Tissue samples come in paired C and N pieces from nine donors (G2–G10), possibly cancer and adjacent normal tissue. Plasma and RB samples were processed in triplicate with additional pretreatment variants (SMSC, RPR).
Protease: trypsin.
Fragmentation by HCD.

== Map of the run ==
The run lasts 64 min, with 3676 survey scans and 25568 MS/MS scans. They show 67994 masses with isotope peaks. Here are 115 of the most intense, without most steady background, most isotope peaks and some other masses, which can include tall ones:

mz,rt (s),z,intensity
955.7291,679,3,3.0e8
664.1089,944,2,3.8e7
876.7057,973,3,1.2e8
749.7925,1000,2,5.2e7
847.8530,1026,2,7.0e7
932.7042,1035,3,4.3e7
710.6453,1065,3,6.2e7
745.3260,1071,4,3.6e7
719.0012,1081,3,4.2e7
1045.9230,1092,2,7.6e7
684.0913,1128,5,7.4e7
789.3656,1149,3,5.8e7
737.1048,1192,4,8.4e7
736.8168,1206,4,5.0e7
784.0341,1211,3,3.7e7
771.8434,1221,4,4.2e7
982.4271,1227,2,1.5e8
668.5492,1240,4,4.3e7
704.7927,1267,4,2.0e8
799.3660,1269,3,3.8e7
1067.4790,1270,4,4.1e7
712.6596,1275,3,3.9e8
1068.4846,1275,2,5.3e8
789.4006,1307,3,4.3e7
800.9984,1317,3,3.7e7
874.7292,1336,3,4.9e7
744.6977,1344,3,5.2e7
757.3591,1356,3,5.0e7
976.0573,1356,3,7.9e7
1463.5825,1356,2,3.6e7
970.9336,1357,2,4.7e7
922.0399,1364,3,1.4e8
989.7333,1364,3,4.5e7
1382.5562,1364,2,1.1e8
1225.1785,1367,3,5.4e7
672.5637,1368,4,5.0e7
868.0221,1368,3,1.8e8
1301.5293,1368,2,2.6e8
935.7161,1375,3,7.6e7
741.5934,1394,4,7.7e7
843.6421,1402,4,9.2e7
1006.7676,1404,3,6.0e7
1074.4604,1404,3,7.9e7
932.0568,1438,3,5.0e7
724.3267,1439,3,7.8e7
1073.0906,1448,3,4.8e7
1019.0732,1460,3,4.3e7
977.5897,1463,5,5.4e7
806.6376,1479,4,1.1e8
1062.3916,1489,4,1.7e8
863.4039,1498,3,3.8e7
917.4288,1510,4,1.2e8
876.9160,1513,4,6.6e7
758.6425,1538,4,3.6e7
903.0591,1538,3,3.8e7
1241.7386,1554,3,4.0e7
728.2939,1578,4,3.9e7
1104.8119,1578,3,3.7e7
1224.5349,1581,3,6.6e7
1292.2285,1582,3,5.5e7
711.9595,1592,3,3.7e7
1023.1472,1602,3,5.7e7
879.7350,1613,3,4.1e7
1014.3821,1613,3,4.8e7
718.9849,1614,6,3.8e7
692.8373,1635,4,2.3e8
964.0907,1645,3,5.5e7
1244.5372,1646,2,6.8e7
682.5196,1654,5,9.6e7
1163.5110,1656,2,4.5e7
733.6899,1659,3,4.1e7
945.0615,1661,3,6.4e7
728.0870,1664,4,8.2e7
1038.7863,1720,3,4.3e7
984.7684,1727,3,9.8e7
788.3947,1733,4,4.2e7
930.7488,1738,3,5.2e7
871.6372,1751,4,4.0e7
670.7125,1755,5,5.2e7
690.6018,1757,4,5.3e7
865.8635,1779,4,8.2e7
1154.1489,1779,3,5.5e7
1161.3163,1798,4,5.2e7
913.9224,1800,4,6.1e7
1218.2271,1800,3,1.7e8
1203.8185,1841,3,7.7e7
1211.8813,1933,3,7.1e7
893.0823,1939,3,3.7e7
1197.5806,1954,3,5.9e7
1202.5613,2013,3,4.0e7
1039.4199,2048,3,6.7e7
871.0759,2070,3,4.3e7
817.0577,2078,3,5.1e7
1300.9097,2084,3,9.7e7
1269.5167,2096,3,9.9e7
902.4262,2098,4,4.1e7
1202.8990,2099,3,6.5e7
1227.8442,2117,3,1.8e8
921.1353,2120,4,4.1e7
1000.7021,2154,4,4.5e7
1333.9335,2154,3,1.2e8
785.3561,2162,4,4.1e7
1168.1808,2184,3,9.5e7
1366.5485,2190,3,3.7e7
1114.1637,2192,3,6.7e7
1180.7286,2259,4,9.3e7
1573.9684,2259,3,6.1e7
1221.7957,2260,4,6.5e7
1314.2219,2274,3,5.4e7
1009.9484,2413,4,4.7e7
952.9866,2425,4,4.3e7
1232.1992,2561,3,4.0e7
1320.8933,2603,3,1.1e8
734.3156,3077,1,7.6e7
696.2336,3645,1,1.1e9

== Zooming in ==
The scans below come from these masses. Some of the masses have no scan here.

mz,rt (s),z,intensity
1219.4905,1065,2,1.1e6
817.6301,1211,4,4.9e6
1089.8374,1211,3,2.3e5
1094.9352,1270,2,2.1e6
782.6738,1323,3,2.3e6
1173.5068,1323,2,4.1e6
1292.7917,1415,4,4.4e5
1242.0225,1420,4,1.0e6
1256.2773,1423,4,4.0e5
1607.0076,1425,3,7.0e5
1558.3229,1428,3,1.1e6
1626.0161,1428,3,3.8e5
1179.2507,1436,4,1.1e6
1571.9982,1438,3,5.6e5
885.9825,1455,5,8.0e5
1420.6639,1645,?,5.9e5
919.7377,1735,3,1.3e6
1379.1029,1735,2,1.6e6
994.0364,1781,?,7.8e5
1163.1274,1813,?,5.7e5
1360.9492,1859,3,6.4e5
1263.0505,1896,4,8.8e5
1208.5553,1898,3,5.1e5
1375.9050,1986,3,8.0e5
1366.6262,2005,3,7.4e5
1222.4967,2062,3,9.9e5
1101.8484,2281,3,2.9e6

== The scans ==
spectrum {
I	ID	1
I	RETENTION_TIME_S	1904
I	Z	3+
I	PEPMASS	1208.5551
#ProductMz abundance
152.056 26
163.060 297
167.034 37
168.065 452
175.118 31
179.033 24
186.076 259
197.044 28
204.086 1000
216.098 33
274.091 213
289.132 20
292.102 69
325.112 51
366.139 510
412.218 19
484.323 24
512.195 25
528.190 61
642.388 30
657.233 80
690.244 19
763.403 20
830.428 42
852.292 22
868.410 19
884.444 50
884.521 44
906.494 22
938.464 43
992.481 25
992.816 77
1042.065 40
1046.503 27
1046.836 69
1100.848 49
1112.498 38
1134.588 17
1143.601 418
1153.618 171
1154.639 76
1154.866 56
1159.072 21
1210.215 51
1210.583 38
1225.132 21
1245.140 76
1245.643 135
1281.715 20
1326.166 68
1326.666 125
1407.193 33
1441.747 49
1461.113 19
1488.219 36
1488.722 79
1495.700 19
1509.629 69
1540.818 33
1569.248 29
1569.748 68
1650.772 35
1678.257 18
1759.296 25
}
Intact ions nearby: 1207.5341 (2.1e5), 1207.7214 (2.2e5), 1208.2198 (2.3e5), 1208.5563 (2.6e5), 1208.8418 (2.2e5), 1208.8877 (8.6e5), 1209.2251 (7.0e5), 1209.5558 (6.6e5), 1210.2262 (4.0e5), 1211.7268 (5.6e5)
Possible sequences:
  TNITLVC(+57.02)KPGDLESAPVLR carrying about 1541 Da of N-glycan of unsettled composition - highly likely, 90%
Fragment annotation: 204.086 oxonium HexNAc; 366.139 oxonium HexHexNAc; 168.065 oxonium HexNAc-2H2O; 1143.601 Y1²⁺; 186.076 oxonium HexNAc-H2O; 1153.618 y11; 1245.643 Y2²⁺+i; 1326.666 Y3²⁺+i; 1488.722 Y5²⁺+i; 992.816 Y5³⁺+i; 1245.140 Y2²⁺; 1326.166 Y3²⁺; 528.190 oxonium Hex2HexNAc; 884.444 Y3³⁺; 1441.747 b13; 884.521 y8; 938.464 Y4³⁺; 830.428 Y2³⁺; 1042.065 Y0²⁺; 1488.219 Y5²⁺; 216.098 b2; 1540.818 y14; 1407.193 Y4²⁺; 175.118 y1; 642.388 b6; 992.481 Y5³⁺; 484.323 y4; 289.132 int C(+57.02)K; 1281.715 y12; 412.218 b4-H2O

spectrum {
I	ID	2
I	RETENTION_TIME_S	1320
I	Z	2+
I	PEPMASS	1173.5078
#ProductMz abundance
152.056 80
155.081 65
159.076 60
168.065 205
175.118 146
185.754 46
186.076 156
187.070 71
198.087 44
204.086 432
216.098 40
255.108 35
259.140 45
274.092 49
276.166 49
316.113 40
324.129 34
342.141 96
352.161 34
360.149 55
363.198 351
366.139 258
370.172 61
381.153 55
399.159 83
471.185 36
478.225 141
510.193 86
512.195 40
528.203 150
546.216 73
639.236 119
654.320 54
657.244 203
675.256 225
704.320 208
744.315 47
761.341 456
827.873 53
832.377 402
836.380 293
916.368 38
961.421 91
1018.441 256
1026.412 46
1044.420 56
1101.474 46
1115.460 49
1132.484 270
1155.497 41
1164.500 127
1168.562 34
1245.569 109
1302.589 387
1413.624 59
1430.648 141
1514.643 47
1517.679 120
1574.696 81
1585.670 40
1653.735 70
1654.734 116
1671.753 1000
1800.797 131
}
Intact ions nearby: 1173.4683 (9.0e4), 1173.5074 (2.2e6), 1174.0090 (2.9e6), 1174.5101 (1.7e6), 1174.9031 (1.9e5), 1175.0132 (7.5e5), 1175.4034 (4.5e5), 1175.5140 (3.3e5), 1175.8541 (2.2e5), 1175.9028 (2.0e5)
Possible sequences:
  SGGGTGEEPGSQGLNGEAGPEDSTR - almost certain, 99%
Fragment annotation: 1671.753 y17; 761.341 y7; 832.377 y8; 1302.589 y13; 363.198 y3; 836.380 y17²⁺; 1132.484 y11; 1018.441 y10; 675.256 b8; 704.320 y6; 657.244 b8-H2O; 528.203 b7-H2O; 175.118 y1; 478.225 y4; 1430.648 y14; 1800.797 y18; 1164.500 precursor-H2O²⁺; 1517.679 y15; 1654.734 y17-NH3; 1245.569 y12; 342.141 b5-H2O; 961.421 y9; 399.159 b6-H2O; 1574.696 y16; 546.216 b7; 187.070 int GE; 1653.735 y17-H2O; 155.081 int PG; 370.172 int PGSQ; 159.076 int GT; 1413.624 y14-NH3; 1044.420 b12; 360.149 b5; 827.873 y17-NH3²⁺; 1115.460 y11-NH3; 276.166 y2; 744.315 y7-NH3; 1514.643 b17; 1101.474 y23²⁺; 1026.412 b12-H2O; 259.140 y2-NH3; 198.087 int SQ-H2O; 216.098 int SQ; 316.113 int GEE; 1585.670 b18; 916.368 b11

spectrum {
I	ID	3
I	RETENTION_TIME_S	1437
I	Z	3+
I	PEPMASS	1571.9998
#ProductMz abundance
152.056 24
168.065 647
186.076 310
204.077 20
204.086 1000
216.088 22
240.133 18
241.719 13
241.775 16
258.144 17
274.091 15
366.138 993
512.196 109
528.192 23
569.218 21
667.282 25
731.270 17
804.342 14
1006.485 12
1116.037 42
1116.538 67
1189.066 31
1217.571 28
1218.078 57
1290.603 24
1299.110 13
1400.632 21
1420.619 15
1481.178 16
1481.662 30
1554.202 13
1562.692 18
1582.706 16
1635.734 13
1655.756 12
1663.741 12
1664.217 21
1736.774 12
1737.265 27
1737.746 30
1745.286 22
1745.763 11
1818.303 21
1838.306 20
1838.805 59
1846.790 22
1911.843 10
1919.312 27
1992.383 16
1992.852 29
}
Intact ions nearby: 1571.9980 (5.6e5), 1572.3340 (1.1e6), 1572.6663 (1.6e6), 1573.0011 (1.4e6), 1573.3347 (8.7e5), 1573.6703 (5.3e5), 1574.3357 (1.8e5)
Possible sequences: no reliable match

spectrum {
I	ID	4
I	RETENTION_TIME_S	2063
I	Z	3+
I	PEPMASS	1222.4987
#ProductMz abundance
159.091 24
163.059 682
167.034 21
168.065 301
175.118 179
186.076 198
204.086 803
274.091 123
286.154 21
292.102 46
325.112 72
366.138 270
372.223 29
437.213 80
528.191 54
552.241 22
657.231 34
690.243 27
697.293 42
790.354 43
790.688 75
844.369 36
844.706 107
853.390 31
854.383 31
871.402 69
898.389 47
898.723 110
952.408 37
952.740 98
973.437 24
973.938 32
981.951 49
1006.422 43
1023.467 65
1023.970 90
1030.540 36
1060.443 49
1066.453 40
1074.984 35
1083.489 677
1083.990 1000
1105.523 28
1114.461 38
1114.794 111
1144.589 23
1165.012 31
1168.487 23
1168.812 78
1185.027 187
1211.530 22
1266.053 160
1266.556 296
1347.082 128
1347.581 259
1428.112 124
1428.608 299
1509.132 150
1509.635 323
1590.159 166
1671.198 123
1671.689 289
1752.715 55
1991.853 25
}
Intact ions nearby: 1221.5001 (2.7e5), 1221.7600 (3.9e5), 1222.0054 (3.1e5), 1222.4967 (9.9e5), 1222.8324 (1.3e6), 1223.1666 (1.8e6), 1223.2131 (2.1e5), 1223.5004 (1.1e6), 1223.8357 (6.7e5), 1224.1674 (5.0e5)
Possible sequences:
  VWNSTFIEDYRDFDR, glycosylated (about 1703 Da of glycan, composition uncertain) - highly likely, 90%
Fragment annotation: 1083.990 Y1²⁺+i; 204.086 oxonium HexNAc; 1083.489 Y1²⁺; 168.065 oxonium HexNAc-2H2O; 1428.608 Y5²⁺+i; 1266.556 Y3²⁺+i; 366.138 oxonium HexHexNAc; 1347.581 Y4²⁺+i; 186.076 oxonium HexNAc-H2O; 1185.027 Y2²⁺; 175.118 y1; 1266.053 Y3²⁺; 1347.082 Y4²⁺; 1428.112 Y5²⁺; 898.723 Y4³⁺+i; 952.740 Y5³⁺+i; 437.213 y3; 790.688 Y2³⁺+i; 871.402 y6; 528.191 oxonium Hex2HexNAc; 981.951 Y0²⁺; 898.389 Y4³⁺; 790.354 Y2³⁺; 952.408 Y5³⁺; 844.369 Y3³⁺; 853.390 y6-H2O; 854.383 y6-NH3; 159.091 imm W; 552.241 y4; 1211.530 y9-NH3; 286.154 b2

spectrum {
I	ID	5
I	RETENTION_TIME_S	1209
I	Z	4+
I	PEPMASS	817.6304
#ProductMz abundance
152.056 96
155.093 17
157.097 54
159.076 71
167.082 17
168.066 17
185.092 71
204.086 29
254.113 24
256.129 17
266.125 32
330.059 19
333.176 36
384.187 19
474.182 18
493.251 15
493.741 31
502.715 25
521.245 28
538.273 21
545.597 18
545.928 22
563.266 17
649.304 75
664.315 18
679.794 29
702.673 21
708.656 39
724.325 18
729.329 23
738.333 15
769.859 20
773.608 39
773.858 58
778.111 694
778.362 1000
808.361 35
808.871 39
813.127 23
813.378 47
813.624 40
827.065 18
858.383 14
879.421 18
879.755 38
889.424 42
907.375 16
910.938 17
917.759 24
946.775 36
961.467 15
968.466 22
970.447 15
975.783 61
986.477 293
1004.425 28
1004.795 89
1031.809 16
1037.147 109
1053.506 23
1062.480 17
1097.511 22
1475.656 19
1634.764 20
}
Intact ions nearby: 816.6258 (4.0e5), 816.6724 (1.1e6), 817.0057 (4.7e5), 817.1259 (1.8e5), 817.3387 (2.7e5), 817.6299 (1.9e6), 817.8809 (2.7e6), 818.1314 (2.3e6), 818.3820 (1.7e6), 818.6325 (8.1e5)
Possible sequences:
  SAPSSSDSATRDPSTSVPASGAHQPPQTTEGEK - highly likely, 90%
Fragment annotation: 778.362 y31⁴⁺+i; 778.111 y31⁴⁺; 986.477 y9; 1037.147 y31³⁺; 1004.795 y30³⁺; 159.076 b2; 975.783 y29³⁺; 813.378 precursor-NH3⁴⁺; 889.424 y8; 813.624 precursor-NH3⁴⁺+i; 879.755 y26³⁺+i; 946.775 y28³⁺; 333.176 y3; 808.361 b17-H2O²⁺; 266.125 int GAH; 493.741 y9²⁺; 521.245 int PASGAH; 917.759 y27³⁺; 813.127 precursor-H2O⁴⁺; 1053.506 y21²⁺; 968.466 y9-H2O; 545.928 y16³⁺+i; 1097.511 y10-NH3; 702.673 y21³⁺; 1634.764 y16; 384.187 int PASGA; 879.421 y26³⁺; 664.315 y6; 545.597 y16³⁺; 474.182 int PSSSD; 256.129 b3; 910.938 y18²⁺; 563.266 y5; 961.467 y19²⁺

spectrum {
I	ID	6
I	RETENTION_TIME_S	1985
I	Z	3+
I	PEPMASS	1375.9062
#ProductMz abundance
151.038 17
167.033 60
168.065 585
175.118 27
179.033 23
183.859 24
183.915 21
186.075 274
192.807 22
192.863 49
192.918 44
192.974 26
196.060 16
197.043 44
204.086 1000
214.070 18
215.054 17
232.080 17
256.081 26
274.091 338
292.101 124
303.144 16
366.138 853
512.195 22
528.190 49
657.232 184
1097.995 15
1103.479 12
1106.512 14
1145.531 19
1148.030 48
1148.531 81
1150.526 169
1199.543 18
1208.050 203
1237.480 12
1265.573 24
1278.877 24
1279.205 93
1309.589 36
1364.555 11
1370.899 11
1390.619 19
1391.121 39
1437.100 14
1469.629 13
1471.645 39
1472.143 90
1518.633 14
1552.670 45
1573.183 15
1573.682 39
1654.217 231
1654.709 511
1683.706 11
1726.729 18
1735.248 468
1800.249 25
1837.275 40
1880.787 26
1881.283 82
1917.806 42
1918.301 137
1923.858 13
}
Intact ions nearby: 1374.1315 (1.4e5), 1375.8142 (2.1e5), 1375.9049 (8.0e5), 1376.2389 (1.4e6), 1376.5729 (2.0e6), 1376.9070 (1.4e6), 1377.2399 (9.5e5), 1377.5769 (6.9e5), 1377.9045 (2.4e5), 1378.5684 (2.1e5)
Possible sequences: unidentified

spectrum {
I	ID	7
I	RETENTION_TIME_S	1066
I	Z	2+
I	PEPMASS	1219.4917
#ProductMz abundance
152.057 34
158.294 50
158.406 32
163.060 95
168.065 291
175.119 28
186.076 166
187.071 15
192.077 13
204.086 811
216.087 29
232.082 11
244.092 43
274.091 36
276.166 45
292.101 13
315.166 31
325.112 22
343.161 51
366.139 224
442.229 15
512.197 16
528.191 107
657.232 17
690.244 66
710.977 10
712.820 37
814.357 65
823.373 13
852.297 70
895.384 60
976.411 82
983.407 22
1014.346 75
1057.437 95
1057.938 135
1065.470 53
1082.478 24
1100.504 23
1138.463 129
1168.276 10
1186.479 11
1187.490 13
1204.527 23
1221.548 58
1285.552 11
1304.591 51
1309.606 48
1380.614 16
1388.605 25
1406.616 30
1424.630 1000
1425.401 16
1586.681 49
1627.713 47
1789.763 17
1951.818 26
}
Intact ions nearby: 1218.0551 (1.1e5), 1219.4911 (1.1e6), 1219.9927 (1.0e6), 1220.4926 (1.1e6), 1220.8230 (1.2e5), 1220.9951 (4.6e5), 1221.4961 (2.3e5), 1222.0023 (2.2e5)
Possible sequences:
  DAGVVC(+57.02)TNETR carrying about 1216 Da of N-glycan of unsettled composition - highly likely, 90%
Fragment annotation: 1424.630 Y1; 204.086 oxonium HexNAc; 168.065 oxonium HexNAc-2H2O; 366.139 oxonium HexHexNAc; 186.076 oxonium HexNAc-H2O; 1057.938 Y5²⁺+i; 528.191 oxonium Hex2HexNAc; 1057.437 Y5²⁺; 976.411 Y4²⁺; 814.357 Y2²⁺; 895.384 Y3²⁺; 1221.548 Y0; 343.161 b4; 1627.713 Y2; 276.166 y2; 244.092 b3; 712.820 Y1²⁺; 315.166 a4; 175.119 y1; 1951.818 Y4; 1789.763 Y3; 442.229 b5; 187.071 b2

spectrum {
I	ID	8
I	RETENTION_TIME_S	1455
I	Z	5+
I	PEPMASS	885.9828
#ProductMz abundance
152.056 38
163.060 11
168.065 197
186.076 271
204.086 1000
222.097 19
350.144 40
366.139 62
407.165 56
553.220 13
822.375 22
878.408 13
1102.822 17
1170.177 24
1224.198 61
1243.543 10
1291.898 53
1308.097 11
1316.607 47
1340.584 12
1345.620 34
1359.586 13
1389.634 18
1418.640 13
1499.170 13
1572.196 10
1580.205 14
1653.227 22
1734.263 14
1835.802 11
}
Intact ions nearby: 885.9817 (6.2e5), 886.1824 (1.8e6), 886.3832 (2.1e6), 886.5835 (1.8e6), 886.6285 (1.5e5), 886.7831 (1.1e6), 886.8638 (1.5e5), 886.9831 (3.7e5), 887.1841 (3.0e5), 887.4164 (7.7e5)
Possible sequences: no confident match

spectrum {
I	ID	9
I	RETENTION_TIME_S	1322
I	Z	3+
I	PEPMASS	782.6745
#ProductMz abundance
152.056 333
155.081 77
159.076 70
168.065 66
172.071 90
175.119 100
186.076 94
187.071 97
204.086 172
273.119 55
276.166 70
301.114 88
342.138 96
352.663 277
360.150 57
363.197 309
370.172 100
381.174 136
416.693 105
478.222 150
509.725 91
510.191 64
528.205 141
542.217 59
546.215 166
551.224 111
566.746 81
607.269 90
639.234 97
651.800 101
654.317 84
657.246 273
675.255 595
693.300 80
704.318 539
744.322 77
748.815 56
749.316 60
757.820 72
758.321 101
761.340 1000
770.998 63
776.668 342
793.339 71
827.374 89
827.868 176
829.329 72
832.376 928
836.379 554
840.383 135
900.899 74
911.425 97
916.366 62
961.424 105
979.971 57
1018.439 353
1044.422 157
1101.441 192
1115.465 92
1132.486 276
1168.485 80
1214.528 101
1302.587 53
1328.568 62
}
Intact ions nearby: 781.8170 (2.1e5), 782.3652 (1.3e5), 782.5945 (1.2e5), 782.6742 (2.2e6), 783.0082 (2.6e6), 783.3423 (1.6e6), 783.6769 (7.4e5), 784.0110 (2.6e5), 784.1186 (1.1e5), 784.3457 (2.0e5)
The same neutral mass as scan 2, at another charge and at about the same time. Recurring here: that scan's y6, y7, y8, y9, y10, y11, y13 and y17²⁺.
Possible sequences:
  SGGGTGEEPGSQGLNGEAGPEDSTR - almost certain, 99%
Fragment annotation: 761.340 y7; 832.376 y8; 675.255 b8; 836.379 y17²⁺; 704.318 y6; 1018.439 y10; 776.668 precursor-H2O³⁺; 363.197 y3; 352.663 y6²⁺; 1132.486 y11; 657.246 b8-H2O; 1101.441 b13; 827.868 y17-NH3²⁺; 546.215 b7; 1044.422 b12; 478.222 y4; 528.205 b7-H2O; 381.174 y7²⁺; 416.693 y8²⁺; 961.424 y9; 651.800 y13²⁺; 1214.528 b14; 175.119 y1; 370.172 int PGSQ; 187.071 int GE; 342.138 b5-H2O; 1115.465 y11-NH3; 509.725 y10²⁺; 172.071 int NG; 607.269 y5; 827.374 y17-H2O²⁺; 301.114 int NGE; 566.746 y11²⁺; 155.081 int PG; 744.322 y7-NH3; 900.899 y18²⁺; 829.329 b10; 276.166 y2; 159.076 int GT; 916.366 b11; 1328.568 b15; 360.150 b5; 273.119 int GSQ; 1302.587 y13

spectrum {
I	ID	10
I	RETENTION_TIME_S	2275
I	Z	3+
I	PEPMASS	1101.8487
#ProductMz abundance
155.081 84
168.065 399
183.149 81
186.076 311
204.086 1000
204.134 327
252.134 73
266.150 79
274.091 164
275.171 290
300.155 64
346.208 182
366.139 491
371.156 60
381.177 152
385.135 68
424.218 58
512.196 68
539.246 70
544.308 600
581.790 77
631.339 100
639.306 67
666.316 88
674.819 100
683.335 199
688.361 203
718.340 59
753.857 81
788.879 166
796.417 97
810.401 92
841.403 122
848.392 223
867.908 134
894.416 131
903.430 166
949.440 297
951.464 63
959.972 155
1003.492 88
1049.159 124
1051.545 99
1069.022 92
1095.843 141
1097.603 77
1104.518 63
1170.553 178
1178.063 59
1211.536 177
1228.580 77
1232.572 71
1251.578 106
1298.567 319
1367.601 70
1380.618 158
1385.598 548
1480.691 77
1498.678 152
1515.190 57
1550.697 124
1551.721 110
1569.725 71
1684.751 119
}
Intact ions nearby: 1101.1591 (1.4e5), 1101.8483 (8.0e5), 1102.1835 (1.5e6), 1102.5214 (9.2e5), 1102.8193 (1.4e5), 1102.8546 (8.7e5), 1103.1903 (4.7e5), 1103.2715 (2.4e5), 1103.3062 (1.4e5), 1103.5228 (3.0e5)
Possible sequences:
  TGPPADSSKPIGPDDAIDALSSDFTC(+57.02)GSPTAAGK - almost certain, 99%
Fragment annotation: 544.308 y6; 1385.598 y14; 204.134 y2; 1298.567 y13; 949.440 y10; 275.171 y3; 848.392 y9; 688.361 y8; 346.208 y4; 1211.536 y12; 903.430 b19²⁺; 1380.618 b28²⁺; 959.972 b20²⁺; 381.177 int PPAD; 1498.678 y15; 1095.843 precursor-H2O³⁺; 867.908 b18²⁺; 1550.697 b32²⁺; 1049.159 y32³⁺; 841.403 b9; 1684.751 y17; 1551.721 y16-H2O; 631.339 y7; 1051.545 b11; 810.401 b17²⁺; 1003.492 b21²⁺; 155.081 int GP; 753.857 b16²⁺; 266.150 int PPA; 1228.580 b25²⁺; 252.134 int GPP; 1569.725 y16; 539.246 b6; 385.135 int GPDD; 300.155 int DAI; 951.464 b20-NH3²⁺; 1104.518 b23²⁺; 371.156 int PADS; 718.340 b15²⁺; 1178.063 b24²⁺; 424.218 b5; 1515.190 b31²⁺

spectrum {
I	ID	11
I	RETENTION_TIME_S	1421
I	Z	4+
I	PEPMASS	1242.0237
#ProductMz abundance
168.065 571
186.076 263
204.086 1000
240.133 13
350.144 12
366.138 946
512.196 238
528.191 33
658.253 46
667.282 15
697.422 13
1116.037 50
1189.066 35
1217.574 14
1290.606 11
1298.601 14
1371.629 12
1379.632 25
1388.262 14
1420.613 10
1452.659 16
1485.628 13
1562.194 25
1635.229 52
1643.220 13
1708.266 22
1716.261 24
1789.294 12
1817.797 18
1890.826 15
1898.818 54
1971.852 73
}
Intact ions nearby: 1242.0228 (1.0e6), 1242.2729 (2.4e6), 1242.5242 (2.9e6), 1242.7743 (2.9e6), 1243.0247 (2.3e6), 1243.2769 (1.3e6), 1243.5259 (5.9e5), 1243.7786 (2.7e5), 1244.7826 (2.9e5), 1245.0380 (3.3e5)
Possible sequences: unidentified

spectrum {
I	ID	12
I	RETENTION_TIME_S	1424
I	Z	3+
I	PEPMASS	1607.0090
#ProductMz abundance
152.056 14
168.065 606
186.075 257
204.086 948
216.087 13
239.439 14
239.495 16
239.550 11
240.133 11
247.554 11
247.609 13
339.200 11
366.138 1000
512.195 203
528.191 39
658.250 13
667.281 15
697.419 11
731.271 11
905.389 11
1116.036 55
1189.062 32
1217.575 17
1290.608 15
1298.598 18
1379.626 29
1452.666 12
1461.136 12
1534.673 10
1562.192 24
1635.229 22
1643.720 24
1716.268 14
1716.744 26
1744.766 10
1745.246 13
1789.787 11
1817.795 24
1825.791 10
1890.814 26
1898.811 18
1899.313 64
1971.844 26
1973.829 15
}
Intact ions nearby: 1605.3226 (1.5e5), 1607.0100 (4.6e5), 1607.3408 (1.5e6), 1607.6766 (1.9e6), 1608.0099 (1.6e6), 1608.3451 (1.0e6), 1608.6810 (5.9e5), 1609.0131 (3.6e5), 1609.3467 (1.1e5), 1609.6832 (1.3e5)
Possible sequences: unassigned

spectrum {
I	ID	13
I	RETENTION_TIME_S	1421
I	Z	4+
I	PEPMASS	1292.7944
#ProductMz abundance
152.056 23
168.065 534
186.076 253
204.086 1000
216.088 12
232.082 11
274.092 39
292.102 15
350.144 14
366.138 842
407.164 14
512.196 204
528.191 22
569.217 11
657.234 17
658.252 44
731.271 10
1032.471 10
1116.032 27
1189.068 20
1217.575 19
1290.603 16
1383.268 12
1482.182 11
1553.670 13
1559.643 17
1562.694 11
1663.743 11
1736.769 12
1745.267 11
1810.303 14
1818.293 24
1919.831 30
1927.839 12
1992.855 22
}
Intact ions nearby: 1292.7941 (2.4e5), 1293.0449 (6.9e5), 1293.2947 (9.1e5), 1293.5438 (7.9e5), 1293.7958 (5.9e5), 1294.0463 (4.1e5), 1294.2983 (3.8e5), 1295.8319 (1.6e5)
Possible sequences: none found

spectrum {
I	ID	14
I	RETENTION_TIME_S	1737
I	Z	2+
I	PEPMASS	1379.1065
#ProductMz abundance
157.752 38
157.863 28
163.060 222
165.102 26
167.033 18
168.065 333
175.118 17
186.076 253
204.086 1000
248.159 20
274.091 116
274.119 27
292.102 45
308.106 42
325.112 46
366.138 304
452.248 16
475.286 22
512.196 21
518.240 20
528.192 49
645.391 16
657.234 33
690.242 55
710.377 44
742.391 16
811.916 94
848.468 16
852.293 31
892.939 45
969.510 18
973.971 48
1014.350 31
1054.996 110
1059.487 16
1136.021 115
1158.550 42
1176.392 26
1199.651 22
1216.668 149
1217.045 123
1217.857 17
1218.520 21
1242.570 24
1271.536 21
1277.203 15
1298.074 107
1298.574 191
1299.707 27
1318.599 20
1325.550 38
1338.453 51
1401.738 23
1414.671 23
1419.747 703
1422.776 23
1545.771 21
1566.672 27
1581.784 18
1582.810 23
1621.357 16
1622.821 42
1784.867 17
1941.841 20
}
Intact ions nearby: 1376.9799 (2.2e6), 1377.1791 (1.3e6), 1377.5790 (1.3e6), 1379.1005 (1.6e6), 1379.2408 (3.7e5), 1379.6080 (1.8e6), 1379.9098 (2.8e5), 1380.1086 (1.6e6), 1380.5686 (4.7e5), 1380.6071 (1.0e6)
Possible sequences:
  LC(+57.02)QGLGLNLTK with an N-glycan of about 1541 Da, composition not settled - highly likely, 90%
Fragment annotation: 204.086 oxonium HexNAc; 1419.747 Y1; 168.065 oxonium HexNAc-2H2O; 366.138 oxonium HexHexNAc; 186.076 oxonium HexNAc-H2O; 1216.668 Y0; 1054.996 Y5²⁺; 811.916 Y2²⁺; 528.192 oxonium Hex2HexNAc; 973.971 Y4²⁺; 892.939 Y3²⁺; 710.377 Y1²⁺; 1622.821 Y2; 274.119 b2; 475.286 y4; 248.159 y2; 969.510 b9; 1784.867 Y3; 742.391 b7; 645.391 y6

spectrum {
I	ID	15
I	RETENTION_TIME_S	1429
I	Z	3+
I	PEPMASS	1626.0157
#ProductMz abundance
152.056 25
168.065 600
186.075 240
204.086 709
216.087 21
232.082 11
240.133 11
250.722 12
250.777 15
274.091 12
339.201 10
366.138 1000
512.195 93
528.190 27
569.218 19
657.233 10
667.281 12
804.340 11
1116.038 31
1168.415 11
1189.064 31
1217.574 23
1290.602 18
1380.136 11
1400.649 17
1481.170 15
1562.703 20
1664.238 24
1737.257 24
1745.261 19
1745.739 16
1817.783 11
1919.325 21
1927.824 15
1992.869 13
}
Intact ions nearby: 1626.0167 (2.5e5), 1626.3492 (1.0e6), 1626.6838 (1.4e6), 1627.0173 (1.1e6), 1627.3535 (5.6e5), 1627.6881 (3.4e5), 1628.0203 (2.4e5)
Possible sequences: unassigned

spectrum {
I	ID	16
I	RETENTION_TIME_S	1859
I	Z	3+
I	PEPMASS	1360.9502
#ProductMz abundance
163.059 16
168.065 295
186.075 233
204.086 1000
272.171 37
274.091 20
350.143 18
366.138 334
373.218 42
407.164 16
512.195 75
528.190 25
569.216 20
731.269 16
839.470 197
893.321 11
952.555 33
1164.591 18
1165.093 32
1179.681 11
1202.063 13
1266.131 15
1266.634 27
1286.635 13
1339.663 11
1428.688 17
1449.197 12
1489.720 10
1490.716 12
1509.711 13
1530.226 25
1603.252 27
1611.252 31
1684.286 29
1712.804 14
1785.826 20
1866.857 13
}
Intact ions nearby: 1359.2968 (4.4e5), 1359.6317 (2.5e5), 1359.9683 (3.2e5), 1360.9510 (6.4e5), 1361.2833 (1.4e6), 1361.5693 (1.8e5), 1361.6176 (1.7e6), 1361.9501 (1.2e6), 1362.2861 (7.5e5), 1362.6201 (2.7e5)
Possible sequences:
  VINQTTC(+57.02)ENLLPQQITPR, glycosylated (about 1956 Da of glycan, composition uncertain) - highly likely, 90%
Fragment annotation: 204.086 oxonium HexNAc; 366.138 oxonium HexHexNAc; 168.065 oxonium HexNAc-2H2O; 186.075 oxonium HexNAc-H2O; 839.470 y7; 512.195 oxonium HexHexNAcFuc; 373.218 y3; 272.171 y2; 952.555 y8; 1165.093 Y1²⁺+i; 1266.634 Y2²⁺+i; 528.190 oxonium Hex2HexNAc; 1164.591 Y1²⁺; 1266.131 Y2²⁺; 1286.635 b11; 1179.681 y10

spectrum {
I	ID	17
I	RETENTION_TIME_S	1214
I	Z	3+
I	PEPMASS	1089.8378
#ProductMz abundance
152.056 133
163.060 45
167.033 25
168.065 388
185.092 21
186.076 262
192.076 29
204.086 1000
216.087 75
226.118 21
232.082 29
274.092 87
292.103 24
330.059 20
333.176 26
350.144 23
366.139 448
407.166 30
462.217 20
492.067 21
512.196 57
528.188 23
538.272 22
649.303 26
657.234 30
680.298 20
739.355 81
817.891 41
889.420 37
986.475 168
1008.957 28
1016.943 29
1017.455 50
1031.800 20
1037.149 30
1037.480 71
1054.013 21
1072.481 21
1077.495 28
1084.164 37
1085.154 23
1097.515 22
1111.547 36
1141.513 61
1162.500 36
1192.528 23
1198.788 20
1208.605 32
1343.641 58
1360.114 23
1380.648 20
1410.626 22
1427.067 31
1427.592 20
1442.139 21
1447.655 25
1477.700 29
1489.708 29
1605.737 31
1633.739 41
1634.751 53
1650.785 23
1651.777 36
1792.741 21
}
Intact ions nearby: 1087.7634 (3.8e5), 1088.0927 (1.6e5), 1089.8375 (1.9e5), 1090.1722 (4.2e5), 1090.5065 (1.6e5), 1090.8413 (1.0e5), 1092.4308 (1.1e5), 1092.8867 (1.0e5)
The same neutral mass as scan 5, in a different charge state and at about the same time. The peaks in common include scan 5's y3, y8, y9, y16 and y31³⁺.
Possible sequences:
  SAPSSSDSATRDPSTSVPASGAHQPPQTTEGEK - highly likely, 90%
Fragment annotation: 986.475 y9; 1037.480 y31³⁺+i; 1141.513 b24²⁺; 1634.751 y16; 1633.739 b17; 817.891 y16²⁺; 1084.164 precursor-NH3³⁺; 889.420 y8; 1162.500 b12; 1605.737 a17; 1037.149 y31³⁺; 1077.495 b23²⁺; 1008.957 b22²⁺; 333.176 y3; 1447.655 b15; 1097.515 y10-NH3; 462.217 y4

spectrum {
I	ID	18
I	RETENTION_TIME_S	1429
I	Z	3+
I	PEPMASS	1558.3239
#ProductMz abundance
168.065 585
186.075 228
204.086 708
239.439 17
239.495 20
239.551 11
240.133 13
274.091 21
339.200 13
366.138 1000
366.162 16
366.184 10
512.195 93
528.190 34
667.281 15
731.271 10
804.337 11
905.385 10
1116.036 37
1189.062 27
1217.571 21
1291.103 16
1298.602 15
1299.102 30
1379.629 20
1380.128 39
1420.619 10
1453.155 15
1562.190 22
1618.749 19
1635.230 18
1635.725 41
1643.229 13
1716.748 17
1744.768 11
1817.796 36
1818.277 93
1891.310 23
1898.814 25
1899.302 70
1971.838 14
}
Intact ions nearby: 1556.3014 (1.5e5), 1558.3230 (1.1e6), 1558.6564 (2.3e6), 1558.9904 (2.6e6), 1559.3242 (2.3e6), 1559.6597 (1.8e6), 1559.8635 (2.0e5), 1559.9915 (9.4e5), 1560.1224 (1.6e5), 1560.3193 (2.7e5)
Possible sequences: unidentified

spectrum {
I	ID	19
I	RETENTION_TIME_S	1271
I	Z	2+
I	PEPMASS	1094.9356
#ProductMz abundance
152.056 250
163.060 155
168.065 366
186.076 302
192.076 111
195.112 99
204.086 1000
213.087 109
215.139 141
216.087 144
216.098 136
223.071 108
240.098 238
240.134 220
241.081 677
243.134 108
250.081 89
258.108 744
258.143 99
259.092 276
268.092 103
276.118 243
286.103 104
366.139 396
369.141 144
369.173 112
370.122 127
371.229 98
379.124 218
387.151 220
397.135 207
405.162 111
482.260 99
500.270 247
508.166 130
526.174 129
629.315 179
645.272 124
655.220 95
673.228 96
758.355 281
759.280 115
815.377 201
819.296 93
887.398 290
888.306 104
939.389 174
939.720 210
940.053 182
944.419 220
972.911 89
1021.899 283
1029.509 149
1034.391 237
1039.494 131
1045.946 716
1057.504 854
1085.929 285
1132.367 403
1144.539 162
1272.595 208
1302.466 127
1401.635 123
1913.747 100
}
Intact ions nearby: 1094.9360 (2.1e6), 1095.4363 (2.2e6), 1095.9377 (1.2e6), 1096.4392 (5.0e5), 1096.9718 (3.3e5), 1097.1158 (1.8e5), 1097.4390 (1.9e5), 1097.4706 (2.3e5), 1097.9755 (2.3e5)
Possible sequences:
  LEKEEEEGISQES(+79.97)SEEEQ - about even, 55%
  LEKEEEEGISQESS(+79.97)EEEQ - about even, 45%
Localization is not certain.
Fragment annotation, assuming the first: 1057.504 b9; 258.108 y2-H2O; 1045.946 precursor-H3PO4²⁺; 1132.367 y9; 887.398 b7; 1085.929 precursor-H2O²⁺; 1021.899 b17²⁺; 758.355 b6; 259.092 y2-NH3; 500.270 b4; 276.118 y2; 1034.391 y9-H3PO4; 240.134 int EK-H2O; 387.151 y3-H2O; 944.419 b8; 1272.595 b11; 629.315 b5; 1144.539 b10; 1029.509 a9; 215.139 a2; 216.098 int SQ; 1039.494 b9-H2O; 1302.466 y11; 1401.635 b12; 405.162 y3; 243.134 b2; 1913.747 b16; 482.260 b4-H2O; 258.143 int EK; 371.229 b3; 819.296 y7-H3PO4; 972.911 b17-H3PO4²⁺

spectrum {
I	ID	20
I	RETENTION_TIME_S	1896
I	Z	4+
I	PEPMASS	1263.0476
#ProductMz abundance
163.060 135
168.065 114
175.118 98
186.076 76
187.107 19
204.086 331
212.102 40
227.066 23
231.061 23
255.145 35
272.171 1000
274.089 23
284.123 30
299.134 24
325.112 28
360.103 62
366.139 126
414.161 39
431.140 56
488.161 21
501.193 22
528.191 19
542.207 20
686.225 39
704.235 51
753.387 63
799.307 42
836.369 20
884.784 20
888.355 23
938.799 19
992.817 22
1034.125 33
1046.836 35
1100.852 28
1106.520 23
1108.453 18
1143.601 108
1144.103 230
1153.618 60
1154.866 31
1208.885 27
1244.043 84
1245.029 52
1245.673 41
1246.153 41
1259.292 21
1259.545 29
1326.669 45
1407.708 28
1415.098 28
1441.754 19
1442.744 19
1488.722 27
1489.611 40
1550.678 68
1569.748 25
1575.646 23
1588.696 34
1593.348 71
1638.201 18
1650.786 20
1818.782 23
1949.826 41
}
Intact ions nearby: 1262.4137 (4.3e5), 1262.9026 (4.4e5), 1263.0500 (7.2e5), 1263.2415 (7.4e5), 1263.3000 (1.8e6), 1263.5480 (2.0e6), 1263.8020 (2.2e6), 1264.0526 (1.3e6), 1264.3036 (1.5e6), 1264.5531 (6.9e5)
Possible sequences: unidentified

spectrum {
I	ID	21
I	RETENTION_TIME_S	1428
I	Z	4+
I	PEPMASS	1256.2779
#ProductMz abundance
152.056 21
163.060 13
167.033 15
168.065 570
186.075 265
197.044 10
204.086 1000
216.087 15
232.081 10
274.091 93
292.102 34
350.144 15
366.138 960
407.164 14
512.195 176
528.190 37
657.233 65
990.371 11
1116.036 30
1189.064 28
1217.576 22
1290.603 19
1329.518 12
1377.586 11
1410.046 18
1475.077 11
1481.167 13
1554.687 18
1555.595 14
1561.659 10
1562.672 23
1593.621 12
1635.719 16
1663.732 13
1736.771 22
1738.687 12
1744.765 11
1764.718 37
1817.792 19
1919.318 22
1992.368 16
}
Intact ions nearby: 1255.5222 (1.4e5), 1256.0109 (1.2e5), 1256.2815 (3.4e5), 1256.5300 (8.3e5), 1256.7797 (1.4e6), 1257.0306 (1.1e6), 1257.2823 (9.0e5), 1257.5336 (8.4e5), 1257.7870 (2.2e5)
Possible sequences: no reliable match

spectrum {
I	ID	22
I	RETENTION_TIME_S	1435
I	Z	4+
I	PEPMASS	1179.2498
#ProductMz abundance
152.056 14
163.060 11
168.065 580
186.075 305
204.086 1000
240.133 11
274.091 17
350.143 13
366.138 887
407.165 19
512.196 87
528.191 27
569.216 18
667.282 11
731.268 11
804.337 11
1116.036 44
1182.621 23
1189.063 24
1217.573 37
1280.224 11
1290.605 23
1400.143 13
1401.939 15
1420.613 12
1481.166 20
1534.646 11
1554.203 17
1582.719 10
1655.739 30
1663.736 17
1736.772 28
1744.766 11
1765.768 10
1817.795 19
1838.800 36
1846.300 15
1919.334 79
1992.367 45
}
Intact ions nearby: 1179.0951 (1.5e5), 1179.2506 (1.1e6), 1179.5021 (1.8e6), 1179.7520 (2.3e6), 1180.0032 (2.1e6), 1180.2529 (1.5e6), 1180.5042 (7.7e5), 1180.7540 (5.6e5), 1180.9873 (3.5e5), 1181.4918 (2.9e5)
Possible sequences: none found

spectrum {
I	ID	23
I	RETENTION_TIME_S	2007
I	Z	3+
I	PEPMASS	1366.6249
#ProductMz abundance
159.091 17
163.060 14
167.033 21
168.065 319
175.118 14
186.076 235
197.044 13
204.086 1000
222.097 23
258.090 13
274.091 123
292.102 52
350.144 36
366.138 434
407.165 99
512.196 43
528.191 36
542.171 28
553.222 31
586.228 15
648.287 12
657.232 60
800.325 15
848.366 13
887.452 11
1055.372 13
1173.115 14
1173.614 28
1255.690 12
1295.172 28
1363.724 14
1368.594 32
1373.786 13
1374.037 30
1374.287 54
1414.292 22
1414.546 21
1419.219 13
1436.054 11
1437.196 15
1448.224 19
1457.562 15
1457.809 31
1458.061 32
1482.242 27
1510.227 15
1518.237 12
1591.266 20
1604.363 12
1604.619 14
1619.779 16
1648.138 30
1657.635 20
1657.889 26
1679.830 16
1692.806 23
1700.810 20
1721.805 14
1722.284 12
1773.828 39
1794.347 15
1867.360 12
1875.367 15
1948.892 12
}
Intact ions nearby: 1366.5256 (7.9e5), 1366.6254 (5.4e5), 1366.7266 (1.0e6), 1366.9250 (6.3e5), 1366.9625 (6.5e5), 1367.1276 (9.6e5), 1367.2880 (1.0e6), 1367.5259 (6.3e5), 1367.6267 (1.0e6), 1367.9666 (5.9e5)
Possible sequences: unassigned

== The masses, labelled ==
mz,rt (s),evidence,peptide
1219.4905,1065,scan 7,"DAGVVC(+57.02)TNETR, glycosylated (about 1216 Da of glycan, composition uncertain)"
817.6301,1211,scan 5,SAPSSSDSATRDPSTSVPASGAHQPPQTTEGEK
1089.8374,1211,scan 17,SAPSSSDSATRDPSTSVPASGAHQPPQTTEGEK
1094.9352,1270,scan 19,LEKEEEEGISQES(+79.97)SEEEQ (site uncertain)
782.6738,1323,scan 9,SGGGTGEEPGSQGLNGEAGPEDSTR
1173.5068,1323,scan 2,SGGGTGEEPGSQGLNGEAGPEDSTR
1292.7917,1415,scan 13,unlabelled
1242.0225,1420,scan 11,unlabelled
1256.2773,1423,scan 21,unlabelled
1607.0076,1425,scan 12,unlabelled
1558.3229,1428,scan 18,unlabelled
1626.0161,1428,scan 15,unlabelled
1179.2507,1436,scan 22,unlabelled
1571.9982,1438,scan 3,unlabelled
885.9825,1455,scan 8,unlabelled
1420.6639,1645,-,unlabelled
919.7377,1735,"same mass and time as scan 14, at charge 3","LC(+57.02)QGLGLNLTK, glycosylated (about 1541 Da of glycan, composition uncertain)"
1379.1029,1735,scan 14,"LC(+57.02)QGLGLNLTK with an N-glycan of about 1541 Da, composition not settled"
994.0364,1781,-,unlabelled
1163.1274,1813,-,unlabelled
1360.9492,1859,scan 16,VINQTTC(+57.02)ENLLPQQITPR plus an N-glycan near 1956 Da; its composition is open
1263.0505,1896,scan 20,unlabelled
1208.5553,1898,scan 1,"TNITLVC(+57.02)KPGDLESAPVLR, glycosylated (about 1541 Da of glycan, composition uncertain)"
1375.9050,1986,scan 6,unlabelled
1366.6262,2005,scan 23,unlabelled
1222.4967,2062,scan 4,"VWNSTFIEDYRDFDR, glycosylated (about 1703 Da of glycan, composition uncertain)"
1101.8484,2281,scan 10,TGPPADSSKPIGPDDAIDALSSDFTC(+57.02)GSPTAAGK